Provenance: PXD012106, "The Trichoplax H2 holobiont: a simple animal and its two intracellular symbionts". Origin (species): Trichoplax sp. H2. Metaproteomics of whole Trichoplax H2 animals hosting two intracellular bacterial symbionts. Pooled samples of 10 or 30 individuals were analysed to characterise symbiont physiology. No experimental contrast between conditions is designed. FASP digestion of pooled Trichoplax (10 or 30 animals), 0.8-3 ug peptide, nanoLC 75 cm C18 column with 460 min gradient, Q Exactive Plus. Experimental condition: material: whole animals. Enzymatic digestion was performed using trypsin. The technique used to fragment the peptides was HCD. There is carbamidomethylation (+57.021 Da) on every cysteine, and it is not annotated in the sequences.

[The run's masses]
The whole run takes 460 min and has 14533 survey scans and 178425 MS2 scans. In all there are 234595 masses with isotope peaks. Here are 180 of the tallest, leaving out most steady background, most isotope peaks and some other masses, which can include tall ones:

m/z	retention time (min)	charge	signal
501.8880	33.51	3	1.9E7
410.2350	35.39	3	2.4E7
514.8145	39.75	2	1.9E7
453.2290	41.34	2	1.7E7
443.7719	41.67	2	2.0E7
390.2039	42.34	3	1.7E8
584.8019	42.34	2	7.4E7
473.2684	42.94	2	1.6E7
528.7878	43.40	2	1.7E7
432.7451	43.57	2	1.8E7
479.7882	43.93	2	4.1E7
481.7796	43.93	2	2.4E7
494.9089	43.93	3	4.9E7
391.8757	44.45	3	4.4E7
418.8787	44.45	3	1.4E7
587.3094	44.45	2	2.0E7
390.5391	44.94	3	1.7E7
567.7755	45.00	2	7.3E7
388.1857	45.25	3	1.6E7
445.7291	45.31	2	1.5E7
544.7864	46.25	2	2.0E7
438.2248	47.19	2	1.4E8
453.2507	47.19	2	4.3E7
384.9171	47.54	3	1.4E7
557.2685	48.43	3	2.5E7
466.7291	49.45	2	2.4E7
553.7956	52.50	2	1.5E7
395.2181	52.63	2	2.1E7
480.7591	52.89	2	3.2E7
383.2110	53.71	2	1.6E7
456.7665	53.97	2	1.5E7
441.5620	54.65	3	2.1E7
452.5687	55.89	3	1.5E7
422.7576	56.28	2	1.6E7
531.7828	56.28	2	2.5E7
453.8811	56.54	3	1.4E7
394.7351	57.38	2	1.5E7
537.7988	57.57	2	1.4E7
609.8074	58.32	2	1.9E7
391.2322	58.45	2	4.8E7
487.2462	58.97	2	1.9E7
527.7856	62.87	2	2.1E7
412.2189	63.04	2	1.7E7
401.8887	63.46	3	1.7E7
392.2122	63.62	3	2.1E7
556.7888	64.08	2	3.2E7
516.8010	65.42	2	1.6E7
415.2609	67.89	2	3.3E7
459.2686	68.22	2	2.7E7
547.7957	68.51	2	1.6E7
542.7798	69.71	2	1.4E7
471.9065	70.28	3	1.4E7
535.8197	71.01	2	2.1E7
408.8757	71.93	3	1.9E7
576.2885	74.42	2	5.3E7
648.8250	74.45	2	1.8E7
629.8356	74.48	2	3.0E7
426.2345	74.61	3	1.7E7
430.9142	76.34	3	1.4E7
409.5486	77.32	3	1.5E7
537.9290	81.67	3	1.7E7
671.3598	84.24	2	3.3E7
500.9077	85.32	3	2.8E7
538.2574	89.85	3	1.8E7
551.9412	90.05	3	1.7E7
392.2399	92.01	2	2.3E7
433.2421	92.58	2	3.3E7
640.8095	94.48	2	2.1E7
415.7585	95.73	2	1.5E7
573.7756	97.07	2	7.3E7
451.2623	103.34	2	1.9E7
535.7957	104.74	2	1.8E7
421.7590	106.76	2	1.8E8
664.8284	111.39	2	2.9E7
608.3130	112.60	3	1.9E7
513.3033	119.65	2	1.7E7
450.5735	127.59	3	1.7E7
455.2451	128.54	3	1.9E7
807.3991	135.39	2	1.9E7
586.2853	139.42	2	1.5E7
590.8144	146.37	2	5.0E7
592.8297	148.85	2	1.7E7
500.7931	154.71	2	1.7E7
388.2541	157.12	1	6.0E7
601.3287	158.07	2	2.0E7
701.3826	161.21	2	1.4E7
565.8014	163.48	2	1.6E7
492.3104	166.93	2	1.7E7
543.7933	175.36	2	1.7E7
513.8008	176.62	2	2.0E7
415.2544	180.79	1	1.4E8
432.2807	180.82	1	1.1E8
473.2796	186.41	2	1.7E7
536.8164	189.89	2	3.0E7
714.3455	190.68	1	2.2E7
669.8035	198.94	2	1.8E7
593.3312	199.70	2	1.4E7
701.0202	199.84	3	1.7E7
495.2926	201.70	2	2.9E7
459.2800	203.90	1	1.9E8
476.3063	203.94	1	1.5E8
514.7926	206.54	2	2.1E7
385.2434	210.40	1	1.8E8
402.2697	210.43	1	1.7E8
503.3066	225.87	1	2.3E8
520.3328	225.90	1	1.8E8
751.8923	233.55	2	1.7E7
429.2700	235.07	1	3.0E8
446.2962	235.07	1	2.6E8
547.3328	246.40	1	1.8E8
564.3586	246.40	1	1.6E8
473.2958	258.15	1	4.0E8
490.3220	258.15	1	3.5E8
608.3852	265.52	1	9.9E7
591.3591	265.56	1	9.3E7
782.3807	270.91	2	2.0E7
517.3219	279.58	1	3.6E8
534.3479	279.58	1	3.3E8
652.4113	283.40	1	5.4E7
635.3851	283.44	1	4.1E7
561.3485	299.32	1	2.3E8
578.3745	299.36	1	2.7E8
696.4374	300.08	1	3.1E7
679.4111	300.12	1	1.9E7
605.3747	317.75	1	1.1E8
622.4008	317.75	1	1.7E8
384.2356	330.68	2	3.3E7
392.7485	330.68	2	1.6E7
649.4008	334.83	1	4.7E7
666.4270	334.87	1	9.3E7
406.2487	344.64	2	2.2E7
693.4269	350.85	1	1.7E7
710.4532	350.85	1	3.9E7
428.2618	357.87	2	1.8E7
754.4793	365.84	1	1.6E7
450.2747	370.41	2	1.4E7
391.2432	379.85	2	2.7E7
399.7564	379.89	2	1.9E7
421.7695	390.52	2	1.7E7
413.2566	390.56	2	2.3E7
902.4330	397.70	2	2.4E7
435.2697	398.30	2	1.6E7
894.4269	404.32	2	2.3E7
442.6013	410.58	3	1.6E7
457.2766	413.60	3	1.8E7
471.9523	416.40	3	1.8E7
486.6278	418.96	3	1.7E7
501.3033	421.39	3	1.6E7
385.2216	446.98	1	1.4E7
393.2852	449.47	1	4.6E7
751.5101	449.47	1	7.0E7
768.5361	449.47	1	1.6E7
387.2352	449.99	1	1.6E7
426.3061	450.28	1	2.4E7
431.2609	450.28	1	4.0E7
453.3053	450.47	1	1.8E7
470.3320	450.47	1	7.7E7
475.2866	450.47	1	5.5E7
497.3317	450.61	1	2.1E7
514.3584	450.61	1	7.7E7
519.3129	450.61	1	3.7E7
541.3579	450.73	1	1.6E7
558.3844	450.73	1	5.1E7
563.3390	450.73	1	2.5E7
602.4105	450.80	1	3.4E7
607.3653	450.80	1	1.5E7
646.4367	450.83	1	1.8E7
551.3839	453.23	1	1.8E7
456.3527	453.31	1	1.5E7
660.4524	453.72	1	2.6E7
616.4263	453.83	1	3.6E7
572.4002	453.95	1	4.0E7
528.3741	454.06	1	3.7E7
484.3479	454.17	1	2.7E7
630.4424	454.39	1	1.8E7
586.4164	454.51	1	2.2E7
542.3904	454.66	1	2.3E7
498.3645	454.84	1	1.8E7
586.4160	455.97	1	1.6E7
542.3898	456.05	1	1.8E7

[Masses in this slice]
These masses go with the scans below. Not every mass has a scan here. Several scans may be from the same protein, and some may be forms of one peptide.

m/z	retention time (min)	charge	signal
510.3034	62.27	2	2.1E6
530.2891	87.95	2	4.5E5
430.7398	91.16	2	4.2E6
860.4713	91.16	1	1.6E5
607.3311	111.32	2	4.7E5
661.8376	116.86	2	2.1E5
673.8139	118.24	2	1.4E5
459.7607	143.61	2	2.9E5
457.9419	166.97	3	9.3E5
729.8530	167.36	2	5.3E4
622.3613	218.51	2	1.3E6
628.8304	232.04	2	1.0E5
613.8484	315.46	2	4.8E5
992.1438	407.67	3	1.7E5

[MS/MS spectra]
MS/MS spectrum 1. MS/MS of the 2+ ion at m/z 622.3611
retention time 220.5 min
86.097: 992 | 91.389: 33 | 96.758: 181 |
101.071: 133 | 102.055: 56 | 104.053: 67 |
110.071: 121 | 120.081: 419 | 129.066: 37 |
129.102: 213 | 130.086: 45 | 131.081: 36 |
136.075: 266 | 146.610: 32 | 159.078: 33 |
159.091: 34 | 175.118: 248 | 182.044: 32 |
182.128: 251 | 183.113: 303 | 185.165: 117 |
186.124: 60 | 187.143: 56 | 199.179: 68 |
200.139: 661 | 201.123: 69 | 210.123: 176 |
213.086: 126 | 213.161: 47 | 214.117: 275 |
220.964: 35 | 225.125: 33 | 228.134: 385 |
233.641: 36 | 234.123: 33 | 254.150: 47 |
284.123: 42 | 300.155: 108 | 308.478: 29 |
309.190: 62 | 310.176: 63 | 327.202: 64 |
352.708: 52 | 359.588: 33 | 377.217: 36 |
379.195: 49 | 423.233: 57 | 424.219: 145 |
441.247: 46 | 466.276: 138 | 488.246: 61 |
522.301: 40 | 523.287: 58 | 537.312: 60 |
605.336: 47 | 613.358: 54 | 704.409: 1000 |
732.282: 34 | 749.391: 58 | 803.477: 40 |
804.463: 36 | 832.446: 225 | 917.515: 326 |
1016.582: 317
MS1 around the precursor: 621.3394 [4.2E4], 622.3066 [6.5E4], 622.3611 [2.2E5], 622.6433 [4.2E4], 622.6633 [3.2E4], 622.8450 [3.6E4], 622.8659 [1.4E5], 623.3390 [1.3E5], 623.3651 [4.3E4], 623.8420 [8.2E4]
Match: QVVNVPSFVVR - firm
From: Small ribosomal subunit protein uS4 (TRIADDRAFT_35517, B3RPS2, Trichoplax adhaerens)
Fragment ions: 704.409 -> y6+; 200.139 -> a2+; 120.081 -> F immonium; 228.134 -> b2+; 917.515 -> y8+; 1016.582 -> y9+; 214.117 -> int(VN); 175.118 -> y1+; 210.123 -> b2-H2O+; 424.219 -> b4-NH3+; 101.071 -> a1+; 327.202 -> b3+; 310.176 -> b3-NH3+; 309.190 -> b3-H2O+; 186.124 -> int(VN-CO); 523.287 -> b5-NH3+; 423.233 -> b4-H2O+; 613.358 -> precursor-H2O++; 352.708 -> y6++; 441.247 -> b4+; 803.477 -> y7+; 522.301 -> b5-H2O+

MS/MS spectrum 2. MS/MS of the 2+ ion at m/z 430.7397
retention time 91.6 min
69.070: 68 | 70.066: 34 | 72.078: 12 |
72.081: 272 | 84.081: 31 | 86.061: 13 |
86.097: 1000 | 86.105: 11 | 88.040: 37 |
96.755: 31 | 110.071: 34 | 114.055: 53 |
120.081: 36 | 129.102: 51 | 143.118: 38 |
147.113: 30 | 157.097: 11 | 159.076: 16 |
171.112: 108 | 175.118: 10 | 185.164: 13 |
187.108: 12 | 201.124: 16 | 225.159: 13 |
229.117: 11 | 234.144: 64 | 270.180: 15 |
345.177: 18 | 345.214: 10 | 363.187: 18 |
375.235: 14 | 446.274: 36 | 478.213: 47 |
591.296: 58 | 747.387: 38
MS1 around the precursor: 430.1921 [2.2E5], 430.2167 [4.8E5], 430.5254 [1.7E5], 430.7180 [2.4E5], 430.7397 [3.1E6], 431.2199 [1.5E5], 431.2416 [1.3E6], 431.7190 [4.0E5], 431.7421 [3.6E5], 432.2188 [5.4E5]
Match: IGVLDESK - firm
From: Small ribosomal subunit protein uS4 (TRIADDRAFT_35517, B3RPS2, Trichoplax adhaerens)
Fragment ions: 86.097 -> L/I immonium; 72.081 -> V immonium; 171.112 -> b2+; 234.144 -> y2+; 591.296 -> y5+; 129.102 -> y1-H2O+; 478.213 -> y4+; 747.387 -> y7+; 143.118 -> a2+; 88.040 -> D immonium; 84.081 -> K-NH3 immonium; 147.113 -> y1+; 345.177 -> y3-H2O+; 363.187 -> y3+; 201.124 -> int(LD-CO); 270.180 -> b3+; 229.117 -> int(LD); 157.097 -> int(GV)

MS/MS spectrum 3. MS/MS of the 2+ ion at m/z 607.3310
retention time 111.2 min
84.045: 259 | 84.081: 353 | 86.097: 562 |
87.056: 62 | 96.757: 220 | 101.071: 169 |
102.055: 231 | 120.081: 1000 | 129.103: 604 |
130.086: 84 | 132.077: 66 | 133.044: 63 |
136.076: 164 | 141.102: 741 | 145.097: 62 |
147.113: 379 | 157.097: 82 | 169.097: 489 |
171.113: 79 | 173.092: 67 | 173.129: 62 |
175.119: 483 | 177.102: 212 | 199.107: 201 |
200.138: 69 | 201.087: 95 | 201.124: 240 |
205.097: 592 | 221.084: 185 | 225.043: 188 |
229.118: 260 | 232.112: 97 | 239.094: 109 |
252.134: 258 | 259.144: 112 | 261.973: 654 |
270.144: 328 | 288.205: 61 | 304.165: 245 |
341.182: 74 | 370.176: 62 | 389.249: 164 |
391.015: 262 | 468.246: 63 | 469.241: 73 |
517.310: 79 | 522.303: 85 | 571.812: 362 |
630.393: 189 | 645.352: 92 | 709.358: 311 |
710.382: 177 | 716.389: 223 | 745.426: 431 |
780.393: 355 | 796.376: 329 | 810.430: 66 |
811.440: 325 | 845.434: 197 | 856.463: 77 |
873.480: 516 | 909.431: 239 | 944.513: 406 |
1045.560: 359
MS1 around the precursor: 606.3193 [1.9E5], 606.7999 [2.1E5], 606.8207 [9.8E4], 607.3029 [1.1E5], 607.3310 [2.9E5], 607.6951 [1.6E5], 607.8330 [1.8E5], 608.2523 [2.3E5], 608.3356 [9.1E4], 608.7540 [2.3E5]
Match: APTAQDLQTIR - firm
From: Globin domain-containing protein (TRIADDRAFT_59832, B3S6K0, Trichoplax adhaerens)
Fragment ions: 141.102 -> a2+; 86.097 -> L/I immonium; 873.480 -> y7+; 169.097 -> b2+; 175.119 -> y1+; 745.426 -> y6+; 944.513 -> y8+; 571.812 -> y10++; 1045.560 -> y9+; 270.144 -> b3+; 84.045 -> Q-NH3 immonium; 252.134 -> b3-H2O+; 909.431 -> b9-NH3+; 630.393 -> y5+; 101.071 -> Q immonium; 389.249 -> y3+; 517.310 -> y4+; 856.463 -> y7-NH3+; 341.182 -> b4+; 469.241 -> b5+; 288.205 -> y2+

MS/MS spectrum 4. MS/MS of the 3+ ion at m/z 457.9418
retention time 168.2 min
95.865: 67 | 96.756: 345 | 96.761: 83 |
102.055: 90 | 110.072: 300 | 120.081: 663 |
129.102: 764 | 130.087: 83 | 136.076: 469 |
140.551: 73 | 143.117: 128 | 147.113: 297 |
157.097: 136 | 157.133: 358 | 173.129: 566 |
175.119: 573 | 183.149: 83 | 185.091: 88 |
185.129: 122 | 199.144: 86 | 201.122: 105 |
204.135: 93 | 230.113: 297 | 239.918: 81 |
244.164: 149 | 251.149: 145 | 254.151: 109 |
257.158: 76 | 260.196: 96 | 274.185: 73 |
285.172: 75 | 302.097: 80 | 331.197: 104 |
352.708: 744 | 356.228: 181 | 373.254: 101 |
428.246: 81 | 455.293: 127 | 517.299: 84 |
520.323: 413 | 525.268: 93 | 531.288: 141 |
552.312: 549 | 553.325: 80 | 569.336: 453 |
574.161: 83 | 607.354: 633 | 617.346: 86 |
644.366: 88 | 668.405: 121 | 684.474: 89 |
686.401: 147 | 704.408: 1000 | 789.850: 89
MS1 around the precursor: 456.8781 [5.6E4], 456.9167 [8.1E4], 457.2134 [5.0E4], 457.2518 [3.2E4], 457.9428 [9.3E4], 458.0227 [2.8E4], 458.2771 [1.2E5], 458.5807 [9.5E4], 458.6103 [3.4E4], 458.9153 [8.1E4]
Against scan 1, this peptide measures about 128.10 Da heavier. Shared peaks include scan 1's y1+, y6+ and y6++. Shifted by that mass: scan 1's b2+ to 356.228 (b3+ here), b3+ to 455.293 (b4+ here), b4+ to 569.336 (b5+ here).
Match: KQVVNVPSFVVR - firm
From: Small ribosomal subunit protein uS4 (TRIADDRAFT_35517, B3RPS2, Trichoplax adhaerens)
Fragment ions: 704.408 -> y6+; 352.708 -> y6++; 120.081 -> b2-H2O++; 607.354 -> y5+; 175.119 -> y1+; 552.312 -> b5-NH3+; 569.336 -> b5+; 520.323 -> y4+; 356.228 -> b3+; 686.401 -> y6-H2O+; 157.097 -> int(PS-CO); 455.293 -> b4+; 668.405 -> b6+; 373.254 -> y3+; 185.091 -> int(PS); 199.144 -> int(VV); 257.158 -> b2+; 285.172 -> b5++; 274.185 -> y2+

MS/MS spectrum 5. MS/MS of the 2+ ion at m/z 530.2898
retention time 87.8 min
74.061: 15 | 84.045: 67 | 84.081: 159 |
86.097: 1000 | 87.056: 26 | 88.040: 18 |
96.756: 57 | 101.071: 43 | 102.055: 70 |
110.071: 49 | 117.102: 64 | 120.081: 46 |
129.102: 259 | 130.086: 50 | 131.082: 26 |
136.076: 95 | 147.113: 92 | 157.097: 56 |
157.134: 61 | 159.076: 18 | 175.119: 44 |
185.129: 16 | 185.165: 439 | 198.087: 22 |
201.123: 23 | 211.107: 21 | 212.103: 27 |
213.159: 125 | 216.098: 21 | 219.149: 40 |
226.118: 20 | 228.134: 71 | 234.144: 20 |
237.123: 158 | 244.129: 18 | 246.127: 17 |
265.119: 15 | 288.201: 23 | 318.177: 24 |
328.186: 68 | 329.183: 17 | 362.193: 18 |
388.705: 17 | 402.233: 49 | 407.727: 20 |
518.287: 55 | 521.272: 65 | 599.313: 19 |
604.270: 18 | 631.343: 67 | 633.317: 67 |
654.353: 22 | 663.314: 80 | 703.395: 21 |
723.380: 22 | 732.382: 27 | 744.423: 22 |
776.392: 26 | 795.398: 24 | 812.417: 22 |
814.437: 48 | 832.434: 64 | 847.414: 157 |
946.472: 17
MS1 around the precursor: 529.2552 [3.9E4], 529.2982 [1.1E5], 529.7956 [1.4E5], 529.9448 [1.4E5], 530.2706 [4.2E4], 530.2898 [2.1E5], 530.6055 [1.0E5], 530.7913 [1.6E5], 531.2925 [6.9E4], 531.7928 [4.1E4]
Match: IVDVDGTNVK - firm
From: small monomeric GTPase (TRIADDRAFT_20540, B3RML2, Trichoplax adhaerens)
Fragment ions: 86.097 -> L/I immonium; 185.165 -> a2+; 129.102 -> y1-H2O+; 84.081 -> K-NH3 immonium; 847.414 -> y8+; 213.159 -> b2+; 147.113 -> y1+; 328.186 -> b3+; 633.317 -> y6+; 521.272 -> precursor-H2O++; 518.287 -> y5+; 130.086 -> y1-NH3+; 732.382 -> y7+; 131.082 -> int(GT-CO); 87.056 -> N immonium; 198.087 -> int(TN-H2O); 216.098 -> int(TN); 159.076 -> int(GT); 88.040 -> D immonium; 946.472 -> y9+; 74.061 -> T immonium
Probably mixed in: VGSALLAENGK/2 at m/z 529.80, with 157.097 -> b2+; 244.129 -> b3+; 318.177 -> y3+; 631.343 -> y6+; 744.423 -> y7+

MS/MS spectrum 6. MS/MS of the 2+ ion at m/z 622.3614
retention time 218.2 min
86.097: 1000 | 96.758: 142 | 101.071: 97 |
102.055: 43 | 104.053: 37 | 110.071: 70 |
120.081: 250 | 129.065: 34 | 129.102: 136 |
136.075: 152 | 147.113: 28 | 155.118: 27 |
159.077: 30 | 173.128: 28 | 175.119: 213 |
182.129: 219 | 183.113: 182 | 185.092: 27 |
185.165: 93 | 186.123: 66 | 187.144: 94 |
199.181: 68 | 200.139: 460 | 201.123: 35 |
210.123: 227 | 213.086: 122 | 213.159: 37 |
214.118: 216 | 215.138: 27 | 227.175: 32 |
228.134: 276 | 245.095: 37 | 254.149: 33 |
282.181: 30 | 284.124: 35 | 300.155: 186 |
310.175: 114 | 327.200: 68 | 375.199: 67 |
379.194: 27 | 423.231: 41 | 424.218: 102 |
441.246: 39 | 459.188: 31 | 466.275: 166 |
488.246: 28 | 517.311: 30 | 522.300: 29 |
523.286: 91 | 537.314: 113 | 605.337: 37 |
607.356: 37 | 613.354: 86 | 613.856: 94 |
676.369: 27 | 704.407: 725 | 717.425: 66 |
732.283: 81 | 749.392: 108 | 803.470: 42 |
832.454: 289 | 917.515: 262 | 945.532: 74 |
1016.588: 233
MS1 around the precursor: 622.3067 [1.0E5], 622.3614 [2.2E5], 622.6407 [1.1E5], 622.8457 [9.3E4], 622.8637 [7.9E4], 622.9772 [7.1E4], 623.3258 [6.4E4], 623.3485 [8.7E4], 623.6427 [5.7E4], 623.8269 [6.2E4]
The same precursor as scan 1, but 2 min earlier. Shared peaks include scan 1's b2+, b3+, b4+, y1+, y6+, y7+, y8+ and y9+.
Match: QVVNVPSFVVR - firm
From: Small ribosomal subunit protein uS4 (TRIADDRAFT_35517, B3RPS2, Trichoplax adhaerens)
Fragment ions: 704.407 -> y6+; 200.139 -> a2+; 228.134 -> b2+; 917.515 -> y8+; 120.081 -> F immonium; 1016.588 -> y9+; 210.123 -> b2-H2O+; 214.118 -> int(VN); 175.119 -> y1+; 310.175 -> b3-NH3+; 424.218 -> b4-NH3+; 101.071 -> a1+; 613.856 -> precursor-NH3++; 523.286 -> b5-NH3+; 613.354 -> precursor-H2O++; 327.200 -> b3+; 186.123 -> int(VN-CO); 803.470 -> y7+; 423.231 -> b4-H2O+; 441.246 -> b4+; 607.356 -> y5+; 522.300 -> b5-H2O+; 185.092 -> int(PS)

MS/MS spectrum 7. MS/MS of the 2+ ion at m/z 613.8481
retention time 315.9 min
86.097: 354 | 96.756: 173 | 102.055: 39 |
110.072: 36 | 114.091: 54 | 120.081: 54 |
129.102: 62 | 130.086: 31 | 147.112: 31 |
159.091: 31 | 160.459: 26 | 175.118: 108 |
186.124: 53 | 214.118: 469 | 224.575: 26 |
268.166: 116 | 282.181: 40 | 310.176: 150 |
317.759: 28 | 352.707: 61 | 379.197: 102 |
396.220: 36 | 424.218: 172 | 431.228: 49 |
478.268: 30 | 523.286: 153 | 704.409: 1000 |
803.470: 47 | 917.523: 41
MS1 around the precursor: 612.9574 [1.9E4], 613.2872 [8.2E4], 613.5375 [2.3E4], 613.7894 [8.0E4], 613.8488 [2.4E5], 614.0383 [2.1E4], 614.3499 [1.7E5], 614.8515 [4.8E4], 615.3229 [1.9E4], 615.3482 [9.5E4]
Relative to scan 1, the neutral mass is about 17.03 Da lighter. Shared peaks include that scan's y1+, y6+, y6++, y7+ and y8+. Moved by the same mass: that scan's b3+ to 310.176, b4+ to 424.218.
Match: (pyro)-QVVNVPSFVVR - good
From: Small ribosomal subunit protein uS4 (TRIADDRAFT_35517, B3RPS2, Trichoplax adhaerens)
Fragment ions: 704.409 -> y6+; 214.118 -> int(VN); 424.218 -> b4+; 523.286 -> b5+; 310.176 -> b3+; 175.118 -> y1+; 352.707 -> y6++; 120.081 -> F immonium; 186.124 -> int(VN-CO); 431.228 -> int(VPSF); 803.470 -> y7+; 917.523 -> y8+; 282.181 -> a3+; 396.220 -> a4+

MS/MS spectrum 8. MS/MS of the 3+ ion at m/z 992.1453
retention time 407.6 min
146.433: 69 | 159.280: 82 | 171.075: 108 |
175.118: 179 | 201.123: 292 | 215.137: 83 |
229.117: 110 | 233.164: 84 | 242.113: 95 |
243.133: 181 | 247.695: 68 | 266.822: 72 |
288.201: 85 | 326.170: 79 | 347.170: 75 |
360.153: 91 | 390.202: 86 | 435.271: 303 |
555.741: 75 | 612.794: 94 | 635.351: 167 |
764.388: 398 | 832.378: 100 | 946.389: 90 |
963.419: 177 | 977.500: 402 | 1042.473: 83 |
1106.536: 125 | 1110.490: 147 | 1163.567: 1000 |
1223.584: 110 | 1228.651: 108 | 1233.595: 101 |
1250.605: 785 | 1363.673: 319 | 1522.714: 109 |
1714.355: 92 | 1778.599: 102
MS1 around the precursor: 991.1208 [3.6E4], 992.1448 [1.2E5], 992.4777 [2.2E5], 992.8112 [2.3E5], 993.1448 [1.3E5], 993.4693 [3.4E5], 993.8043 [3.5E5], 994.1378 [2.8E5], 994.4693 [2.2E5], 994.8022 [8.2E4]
Match: FAQENELMFLETSALSGENVEEAFLR - firm
From: small monomeric GTPase (TRIADDRAFT_59761, B3S6C9, Trichoplax adhaerens)
Fragment ions: 1163.567 -> y10+; 1250.605 -> y11+; 977.500 -> y8+; 764.388 -> y6+; 1363.673 -> y12+; 435.271 -> y3+; 201.123 -> int(LS); 243.133 -> int(EL); 175.118 -> y1+; 963.419 -> b8+; 635.351 -> y5+; 1110.490 -> b9+; 1106.536 -> y9+; 229.117 -> int(VE); 1223.584 -> b10+; 832.378 -> b7+; 946.389 -> b8-NH3+; 390.202 -> int(FLE); 288.201 -> y2+; 215.137 -> int(EL-CO); 347.170 -> b3+

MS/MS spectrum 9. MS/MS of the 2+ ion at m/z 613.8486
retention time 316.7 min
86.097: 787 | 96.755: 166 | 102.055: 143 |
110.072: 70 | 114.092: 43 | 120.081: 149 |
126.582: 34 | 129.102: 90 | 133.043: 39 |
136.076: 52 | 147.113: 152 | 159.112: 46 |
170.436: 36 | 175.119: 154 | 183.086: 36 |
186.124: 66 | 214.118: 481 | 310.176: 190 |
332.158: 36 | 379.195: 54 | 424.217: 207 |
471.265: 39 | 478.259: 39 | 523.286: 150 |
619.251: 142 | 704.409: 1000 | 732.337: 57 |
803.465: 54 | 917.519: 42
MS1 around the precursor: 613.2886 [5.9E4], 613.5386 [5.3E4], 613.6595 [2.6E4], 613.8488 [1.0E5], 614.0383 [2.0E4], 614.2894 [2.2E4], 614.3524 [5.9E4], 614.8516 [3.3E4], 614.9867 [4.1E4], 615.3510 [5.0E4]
Same precursor as scan 7. The peaks in common include scan 7's b3+, b4+, b5+, y1+, y6+ and y8+.
Match: (pyro)-QVVNVPSFVVR - good
From: Small ribosomal subunit protein uS4 (TRIADDRAFT_35517, B3RPS2, Trichoplax adhaerens)
Fragment ions: 704.409 -> y6+; 214.118 -> int(VN); 424.217 -> b4+; 310.176 -> b3+; 175.119 -> y1+; 523.286 -> b5+; 120.081 -> F immonium; 186.124 -> int(VN-CO); 917.519 -> y8+; 332.158 -> int(PSF)

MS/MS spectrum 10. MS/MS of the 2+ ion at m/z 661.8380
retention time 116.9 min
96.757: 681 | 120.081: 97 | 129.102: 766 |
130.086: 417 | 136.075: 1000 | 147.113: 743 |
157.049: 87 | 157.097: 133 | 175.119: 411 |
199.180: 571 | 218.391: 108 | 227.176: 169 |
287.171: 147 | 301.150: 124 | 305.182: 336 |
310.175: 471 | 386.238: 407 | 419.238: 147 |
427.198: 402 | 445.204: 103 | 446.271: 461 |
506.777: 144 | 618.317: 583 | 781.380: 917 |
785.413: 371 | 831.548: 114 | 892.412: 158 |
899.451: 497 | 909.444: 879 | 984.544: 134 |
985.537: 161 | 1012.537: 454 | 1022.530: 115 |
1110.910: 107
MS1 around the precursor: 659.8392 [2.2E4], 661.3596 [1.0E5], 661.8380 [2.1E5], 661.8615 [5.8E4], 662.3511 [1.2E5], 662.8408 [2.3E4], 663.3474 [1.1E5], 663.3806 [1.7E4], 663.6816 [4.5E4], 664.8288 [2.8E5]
Match: VGSGIQYGDGTIR - firm
From: small monomeric GTPase (TRIADDRAFT_59761, B3S6C9, Trichoplax adhaerens)
Fragment ions: 136.075 -> Y immonium; 781.380 -> y7+; 909.444 -> y8+; 129.102 -> a2+; 618.317 -> y6+; 446.271 -> y4+; 175.119 -> y1+; 892.412 -> y8-NH3+; 157.097 -> b2+; 301.150 -> b4+; 1022.530 -> y9+

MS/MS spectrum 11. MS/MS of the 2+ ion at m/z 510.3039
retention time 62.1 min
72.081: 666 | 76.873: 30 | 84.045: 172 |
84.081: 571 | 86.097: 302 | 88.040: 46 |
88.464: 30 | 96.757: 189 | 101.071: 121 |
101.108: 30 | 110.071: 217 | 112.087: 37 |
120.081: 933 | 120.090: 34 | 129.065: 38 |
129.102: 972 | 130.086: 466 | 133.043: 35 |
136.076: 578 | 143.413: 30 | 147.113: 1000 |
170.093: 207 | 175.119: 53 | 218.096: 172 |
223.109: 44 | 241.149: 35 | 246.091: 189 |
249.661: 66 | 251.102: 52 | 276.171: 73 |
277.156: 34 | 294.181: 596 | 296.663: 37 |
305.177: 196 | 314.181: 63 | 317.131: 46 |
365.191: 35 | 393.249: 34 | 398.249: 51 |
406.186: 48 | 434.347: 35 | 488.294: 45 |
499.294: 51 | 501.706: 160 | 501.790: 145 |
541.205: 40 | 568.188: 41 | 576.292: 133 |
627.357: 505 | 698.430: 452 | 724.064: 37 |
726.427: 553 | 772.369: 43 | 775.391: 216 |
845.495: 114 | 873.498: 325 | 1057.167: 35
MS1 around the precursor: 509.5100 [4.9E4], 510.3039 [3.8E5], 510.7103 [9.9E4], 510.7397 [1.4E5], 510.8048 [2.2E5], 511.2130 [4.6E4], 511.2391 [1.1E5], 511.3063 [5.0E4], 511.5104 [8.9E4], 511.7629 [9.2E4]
Match: RLQTQVFK - fair
From: Small ribosomal subunit protein uS4 (TRIADDRAFT_35517, B3RPS2, Trichoplax adhaerens), if the peptide is right
Fragment ions: 147.113 -> y1+; 129.102 -> y1-H2O+; 120.081 -> F immonium; 72.081 -> V immonium; 294.181 -> y2+; 84.081 -> K-NH3 immonium; 726.427 -> b6+; 627.357 -> b5+; 130.086 -> y1-NH3+; 698.430 -> a6+; 873.498 -> b7+; 86.097 -> L/I immonium; 305.177 -> b5-H2O++; 84.045 -> Q-NH3 immonium; 501.790 -> precursor-NH3++; 101.071 -> Q immonium; 845.495 -> y7-H2O+; 276.171 -> y2-H2O+; 314.181 -> b5++; 499.294 -> b4+; 398.249 -> b3+; 112.087 -> R-NH3 immonium; 241.149 -> b4-H2O++; 393.249 -> y3+; 277.156 -> y2-NH3+; 101.108 -> K immonium

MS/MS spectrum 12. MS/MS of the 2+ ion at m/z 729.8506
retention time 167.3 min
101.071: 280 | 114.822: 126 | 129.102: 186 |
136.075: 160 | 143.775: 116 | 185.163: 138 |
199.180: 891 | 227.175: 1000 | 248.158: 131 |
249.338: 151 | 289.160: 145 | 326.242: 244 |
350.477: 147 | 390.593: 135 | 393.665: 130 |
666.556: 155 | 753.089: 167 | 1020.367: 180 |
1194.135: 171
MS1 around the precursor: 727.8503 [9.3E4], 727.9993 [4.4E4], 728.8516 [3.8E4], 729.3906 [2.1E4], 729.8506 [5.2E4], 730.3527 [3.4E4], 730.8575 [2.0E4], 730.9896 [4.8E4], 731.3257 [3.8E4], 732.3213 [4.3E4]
Match: LLVISSDCCYTK - good
From: Exocyst complex component 2 (TRIADDRAFT_55542, B3RV65, Trichoplax adhaerens)
Fragment ions: 227.175 -> b2+; 199.180 -> a2+; 326.242 -> b3+; 129.102 -> y1-H2O+; 1020.367 -> y8+; 136.075 -> Y immonium; 248.158 -> y2+

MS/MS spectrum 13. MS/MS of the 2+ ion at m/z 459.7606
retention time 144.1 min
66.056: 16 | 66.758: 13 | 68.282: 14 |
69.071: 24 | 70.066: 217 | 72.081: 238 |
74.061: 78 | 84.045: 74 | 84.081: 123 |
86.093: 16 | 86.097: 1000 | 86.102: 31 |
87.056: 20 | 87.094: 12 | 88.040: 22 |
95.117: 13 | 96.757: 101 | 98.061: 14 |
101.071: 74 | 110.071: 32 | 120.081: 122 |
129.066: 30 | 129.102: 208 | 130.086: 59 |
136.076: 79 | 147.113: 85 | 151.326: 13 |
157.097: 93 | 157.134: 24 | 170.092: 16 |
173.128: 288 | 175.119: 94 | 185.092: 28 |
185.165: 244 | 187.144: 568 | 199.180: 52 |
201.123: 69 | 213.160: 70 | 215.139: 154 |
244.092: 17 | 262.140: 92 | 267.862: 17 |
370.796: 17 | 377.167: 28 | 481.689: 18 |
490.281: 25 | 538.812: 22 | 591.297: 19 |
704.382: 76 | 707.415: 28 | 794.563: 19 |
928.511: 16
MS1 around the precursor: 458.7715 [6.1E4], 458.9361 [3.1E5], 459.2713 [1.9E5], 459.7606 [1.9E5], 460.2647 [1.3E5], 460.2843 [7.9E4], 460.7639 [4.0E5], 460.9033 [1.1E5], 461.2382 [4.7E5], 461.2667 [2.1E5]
Match: TLLTLDDK - firm
From: Small ribosomal subunit protein uS4 (TRIADDRAFT_35517, B3RPS2, Trichoplax adhaerens)
Fragment ions: 86.097 -> L/I immonium; 187.144 -> a2+; 129.102 -> y1-H2O+; 215.139 -> b2+; 84.081 -> K-NH3 immonium; 262.140 -> y2+; 147.113 -> y1+; 74.061 -> a1+; 704.382 -> y6+; 130.086 -> y1-NH3+; 377.167 -> y3+; 88.040 -> D immonium; 591.297 -> y5+

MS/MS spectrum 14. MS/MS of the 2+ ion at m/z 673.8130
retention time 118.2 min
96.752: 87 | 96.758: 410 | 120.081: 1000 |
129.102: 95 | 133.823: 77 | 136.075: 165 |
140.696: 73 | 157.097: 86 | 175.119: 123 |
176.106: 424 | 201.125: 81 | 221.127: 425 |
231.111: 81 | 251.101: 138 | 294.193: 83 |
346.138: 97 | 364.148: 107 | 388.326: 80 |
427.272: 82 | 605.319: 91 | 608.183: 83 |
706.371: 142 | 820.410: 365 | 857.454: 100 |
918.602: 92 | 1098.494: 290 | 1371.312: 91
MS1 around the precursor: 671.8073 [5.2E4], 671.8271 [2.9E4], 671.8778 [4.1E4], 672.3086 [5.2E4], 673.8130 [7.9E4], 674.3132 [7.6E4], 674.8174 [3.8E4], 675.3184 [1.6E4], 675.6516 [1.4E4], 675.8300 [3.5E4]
Match: FTDYNTTSLER - firm
From: RNA polymerase II-associated factor 1 homolog (TRIADDRAFT_33941, B3SDF8, Trichoplax adhaerens)
Fragment ions: 120.081 -> F immonium; 221.127 -> a2+; 820.410 -> y7+; 1098.494 -> y9+; 136.075 -> Y immonium; 706.371 -> y6+; 175.119 -> y1+; 364.148 -> b3+; 346.138 -> b3-H2O+; 605.319 -> y5+; 231.111 -> b2-H2O+

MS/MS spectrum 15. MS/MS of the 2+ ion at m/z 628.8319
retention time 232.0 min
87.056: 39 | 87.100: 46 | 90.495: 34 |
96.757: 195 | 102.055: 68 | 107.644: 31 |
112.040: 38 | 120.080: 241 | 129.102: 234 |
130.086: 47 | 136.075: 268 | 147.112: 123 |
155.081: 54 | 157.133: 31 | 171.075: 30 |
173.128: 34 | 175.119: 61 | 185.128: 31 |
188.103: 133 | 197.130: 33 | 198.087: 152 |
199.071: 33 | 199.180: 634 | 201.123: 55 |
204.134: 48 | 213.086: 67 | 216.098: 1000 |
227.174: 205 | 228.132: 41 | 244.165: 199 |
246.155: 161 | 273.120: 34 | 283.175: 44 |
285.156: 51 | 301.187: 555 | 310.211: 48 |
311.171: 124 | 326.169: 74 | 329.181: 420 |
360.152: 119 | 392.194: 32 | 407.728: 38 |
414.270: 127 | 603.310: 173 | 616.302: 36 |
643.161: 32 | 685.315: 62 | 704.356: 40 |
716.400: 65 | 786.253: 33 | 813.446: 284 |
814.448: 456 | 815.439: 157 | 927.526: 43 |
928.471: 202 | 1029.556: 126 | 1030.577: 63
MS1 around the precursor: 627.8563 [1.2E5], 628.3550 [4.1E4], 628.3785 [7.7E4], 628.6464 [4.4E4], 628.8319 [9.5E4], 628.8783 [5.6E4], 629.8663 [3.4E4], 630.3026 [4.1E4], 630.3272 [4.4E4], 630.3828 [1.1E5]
Match: NTLPDIPFDPK - good
From: RNA polymerase II-associated factor 1 homolog (TRIADDRAFT_33941, B3SDF8, Trichoplax adhaerens)
Fragment ions: 216.098 -> b2+; 301.187 -> a3+; 329.181 -> b3+; 120.080 -> F immonium; 129.102 -> y1-H2O+; 928.471 -> y8+; 244.165 -> y2+; 603.310 -> y5+; 198.087 -> b2-H2O+; 188.103 -> a2+; 311.171 -> b3-H2O+; 147.112 -> y1+; 360.152 -> int(PFD); 326.169 -> int(LPD); 213.086 -> int(PD); 716.400 -> y6+; 685.315 -> int(PDIPFD); 130.086 -> y1-NH3+; 87.056 -> a1+; 199.071 -> b2-NH3+

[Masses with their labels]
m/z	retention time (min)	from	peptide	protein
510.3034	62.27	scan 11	RLQTQVFK (uncertain)	Small ribosomal subunit protein uS4 (B3RPS2), if the peptide is right
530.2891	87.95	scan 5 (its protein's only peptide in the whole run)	IVDVDGTNVK	small monomeric GTPase (B3RML2) (rests on one peptide)
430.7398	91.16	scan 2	IGVLDESK	Small ribosomal subunit protein uS4 (B3RPS2)
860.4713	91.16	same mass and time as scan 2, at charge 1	IGVLDESK	Small ribosomal subunit protein uS4 (B3RPS2)
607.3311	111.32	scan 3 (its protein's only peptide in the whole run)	APTAQDLQTIR	Globin domain-containing protein (B3S6K0) (rests on one peptide)
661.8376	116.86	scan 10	VGSGIQYGDGTIR	small monomeric GTPase (B3S6C9)
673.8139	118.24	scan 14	FTDYNTTSLER	RNA polymerase II-associated factor 1 homolog (B3SDF8)
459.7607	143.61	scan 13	TLLTLDDK	Small ribosomal subunit protein uS4 (B3RPS2)
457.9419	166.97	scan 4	KQVVNVPSFVVR	Small ribosomal subunit protein uS4 (B3RPS2)
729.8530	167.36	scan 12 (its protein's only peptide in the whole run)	LLVISSDCCYTK	Exocyst complex component 2 (B3RV65) (rests on one peptide)
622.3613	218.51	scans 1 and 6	QVVNVPSFVVR	Small ribosomal subunit protein uS4 (B3RPS2)
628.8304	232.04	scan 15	NTLPDIPFDPK	RNA polymerase II-associated factor 1 homolog (B3SDF8)
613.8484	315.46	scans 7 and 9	(pyro)-QVVNVPSFVVR	Small ribosomal subunit protein uS4 (B3RPS2)
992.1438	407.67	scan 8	FAQENELMFLETSALSGENVEEAFLR	small monomeric GTPase (B3S6C9)

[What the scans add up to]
- Scans 1, 2, 4, 6, 7, 9 and 13: 4 peptides of Small ribosomal subunit protein uS4 (TRIADDRAFT_35517, B3RPS2, Trichoplax adhaerens). These scans cover residues 56-63, 81-88 and 136-147 of its 194 residues. Scan 11 may belong here too.
- Scans 8 and 10: 2 peptides of small monomeric GTPase (TRIADDRAFT_59761, B3S6C9, Trichoplax adhaerens). These scans cover residues 140-165 and 184-196 of its 214 residues.
- Scans 14 and 15: 2 peptides of RNA polymerase II-associated factor 1 homolog (TRIADDRAFT_33941, B3SDF8, Trichoplax adhaerens). These scans cover residues 12-22 and 33-43 of its 347 residues.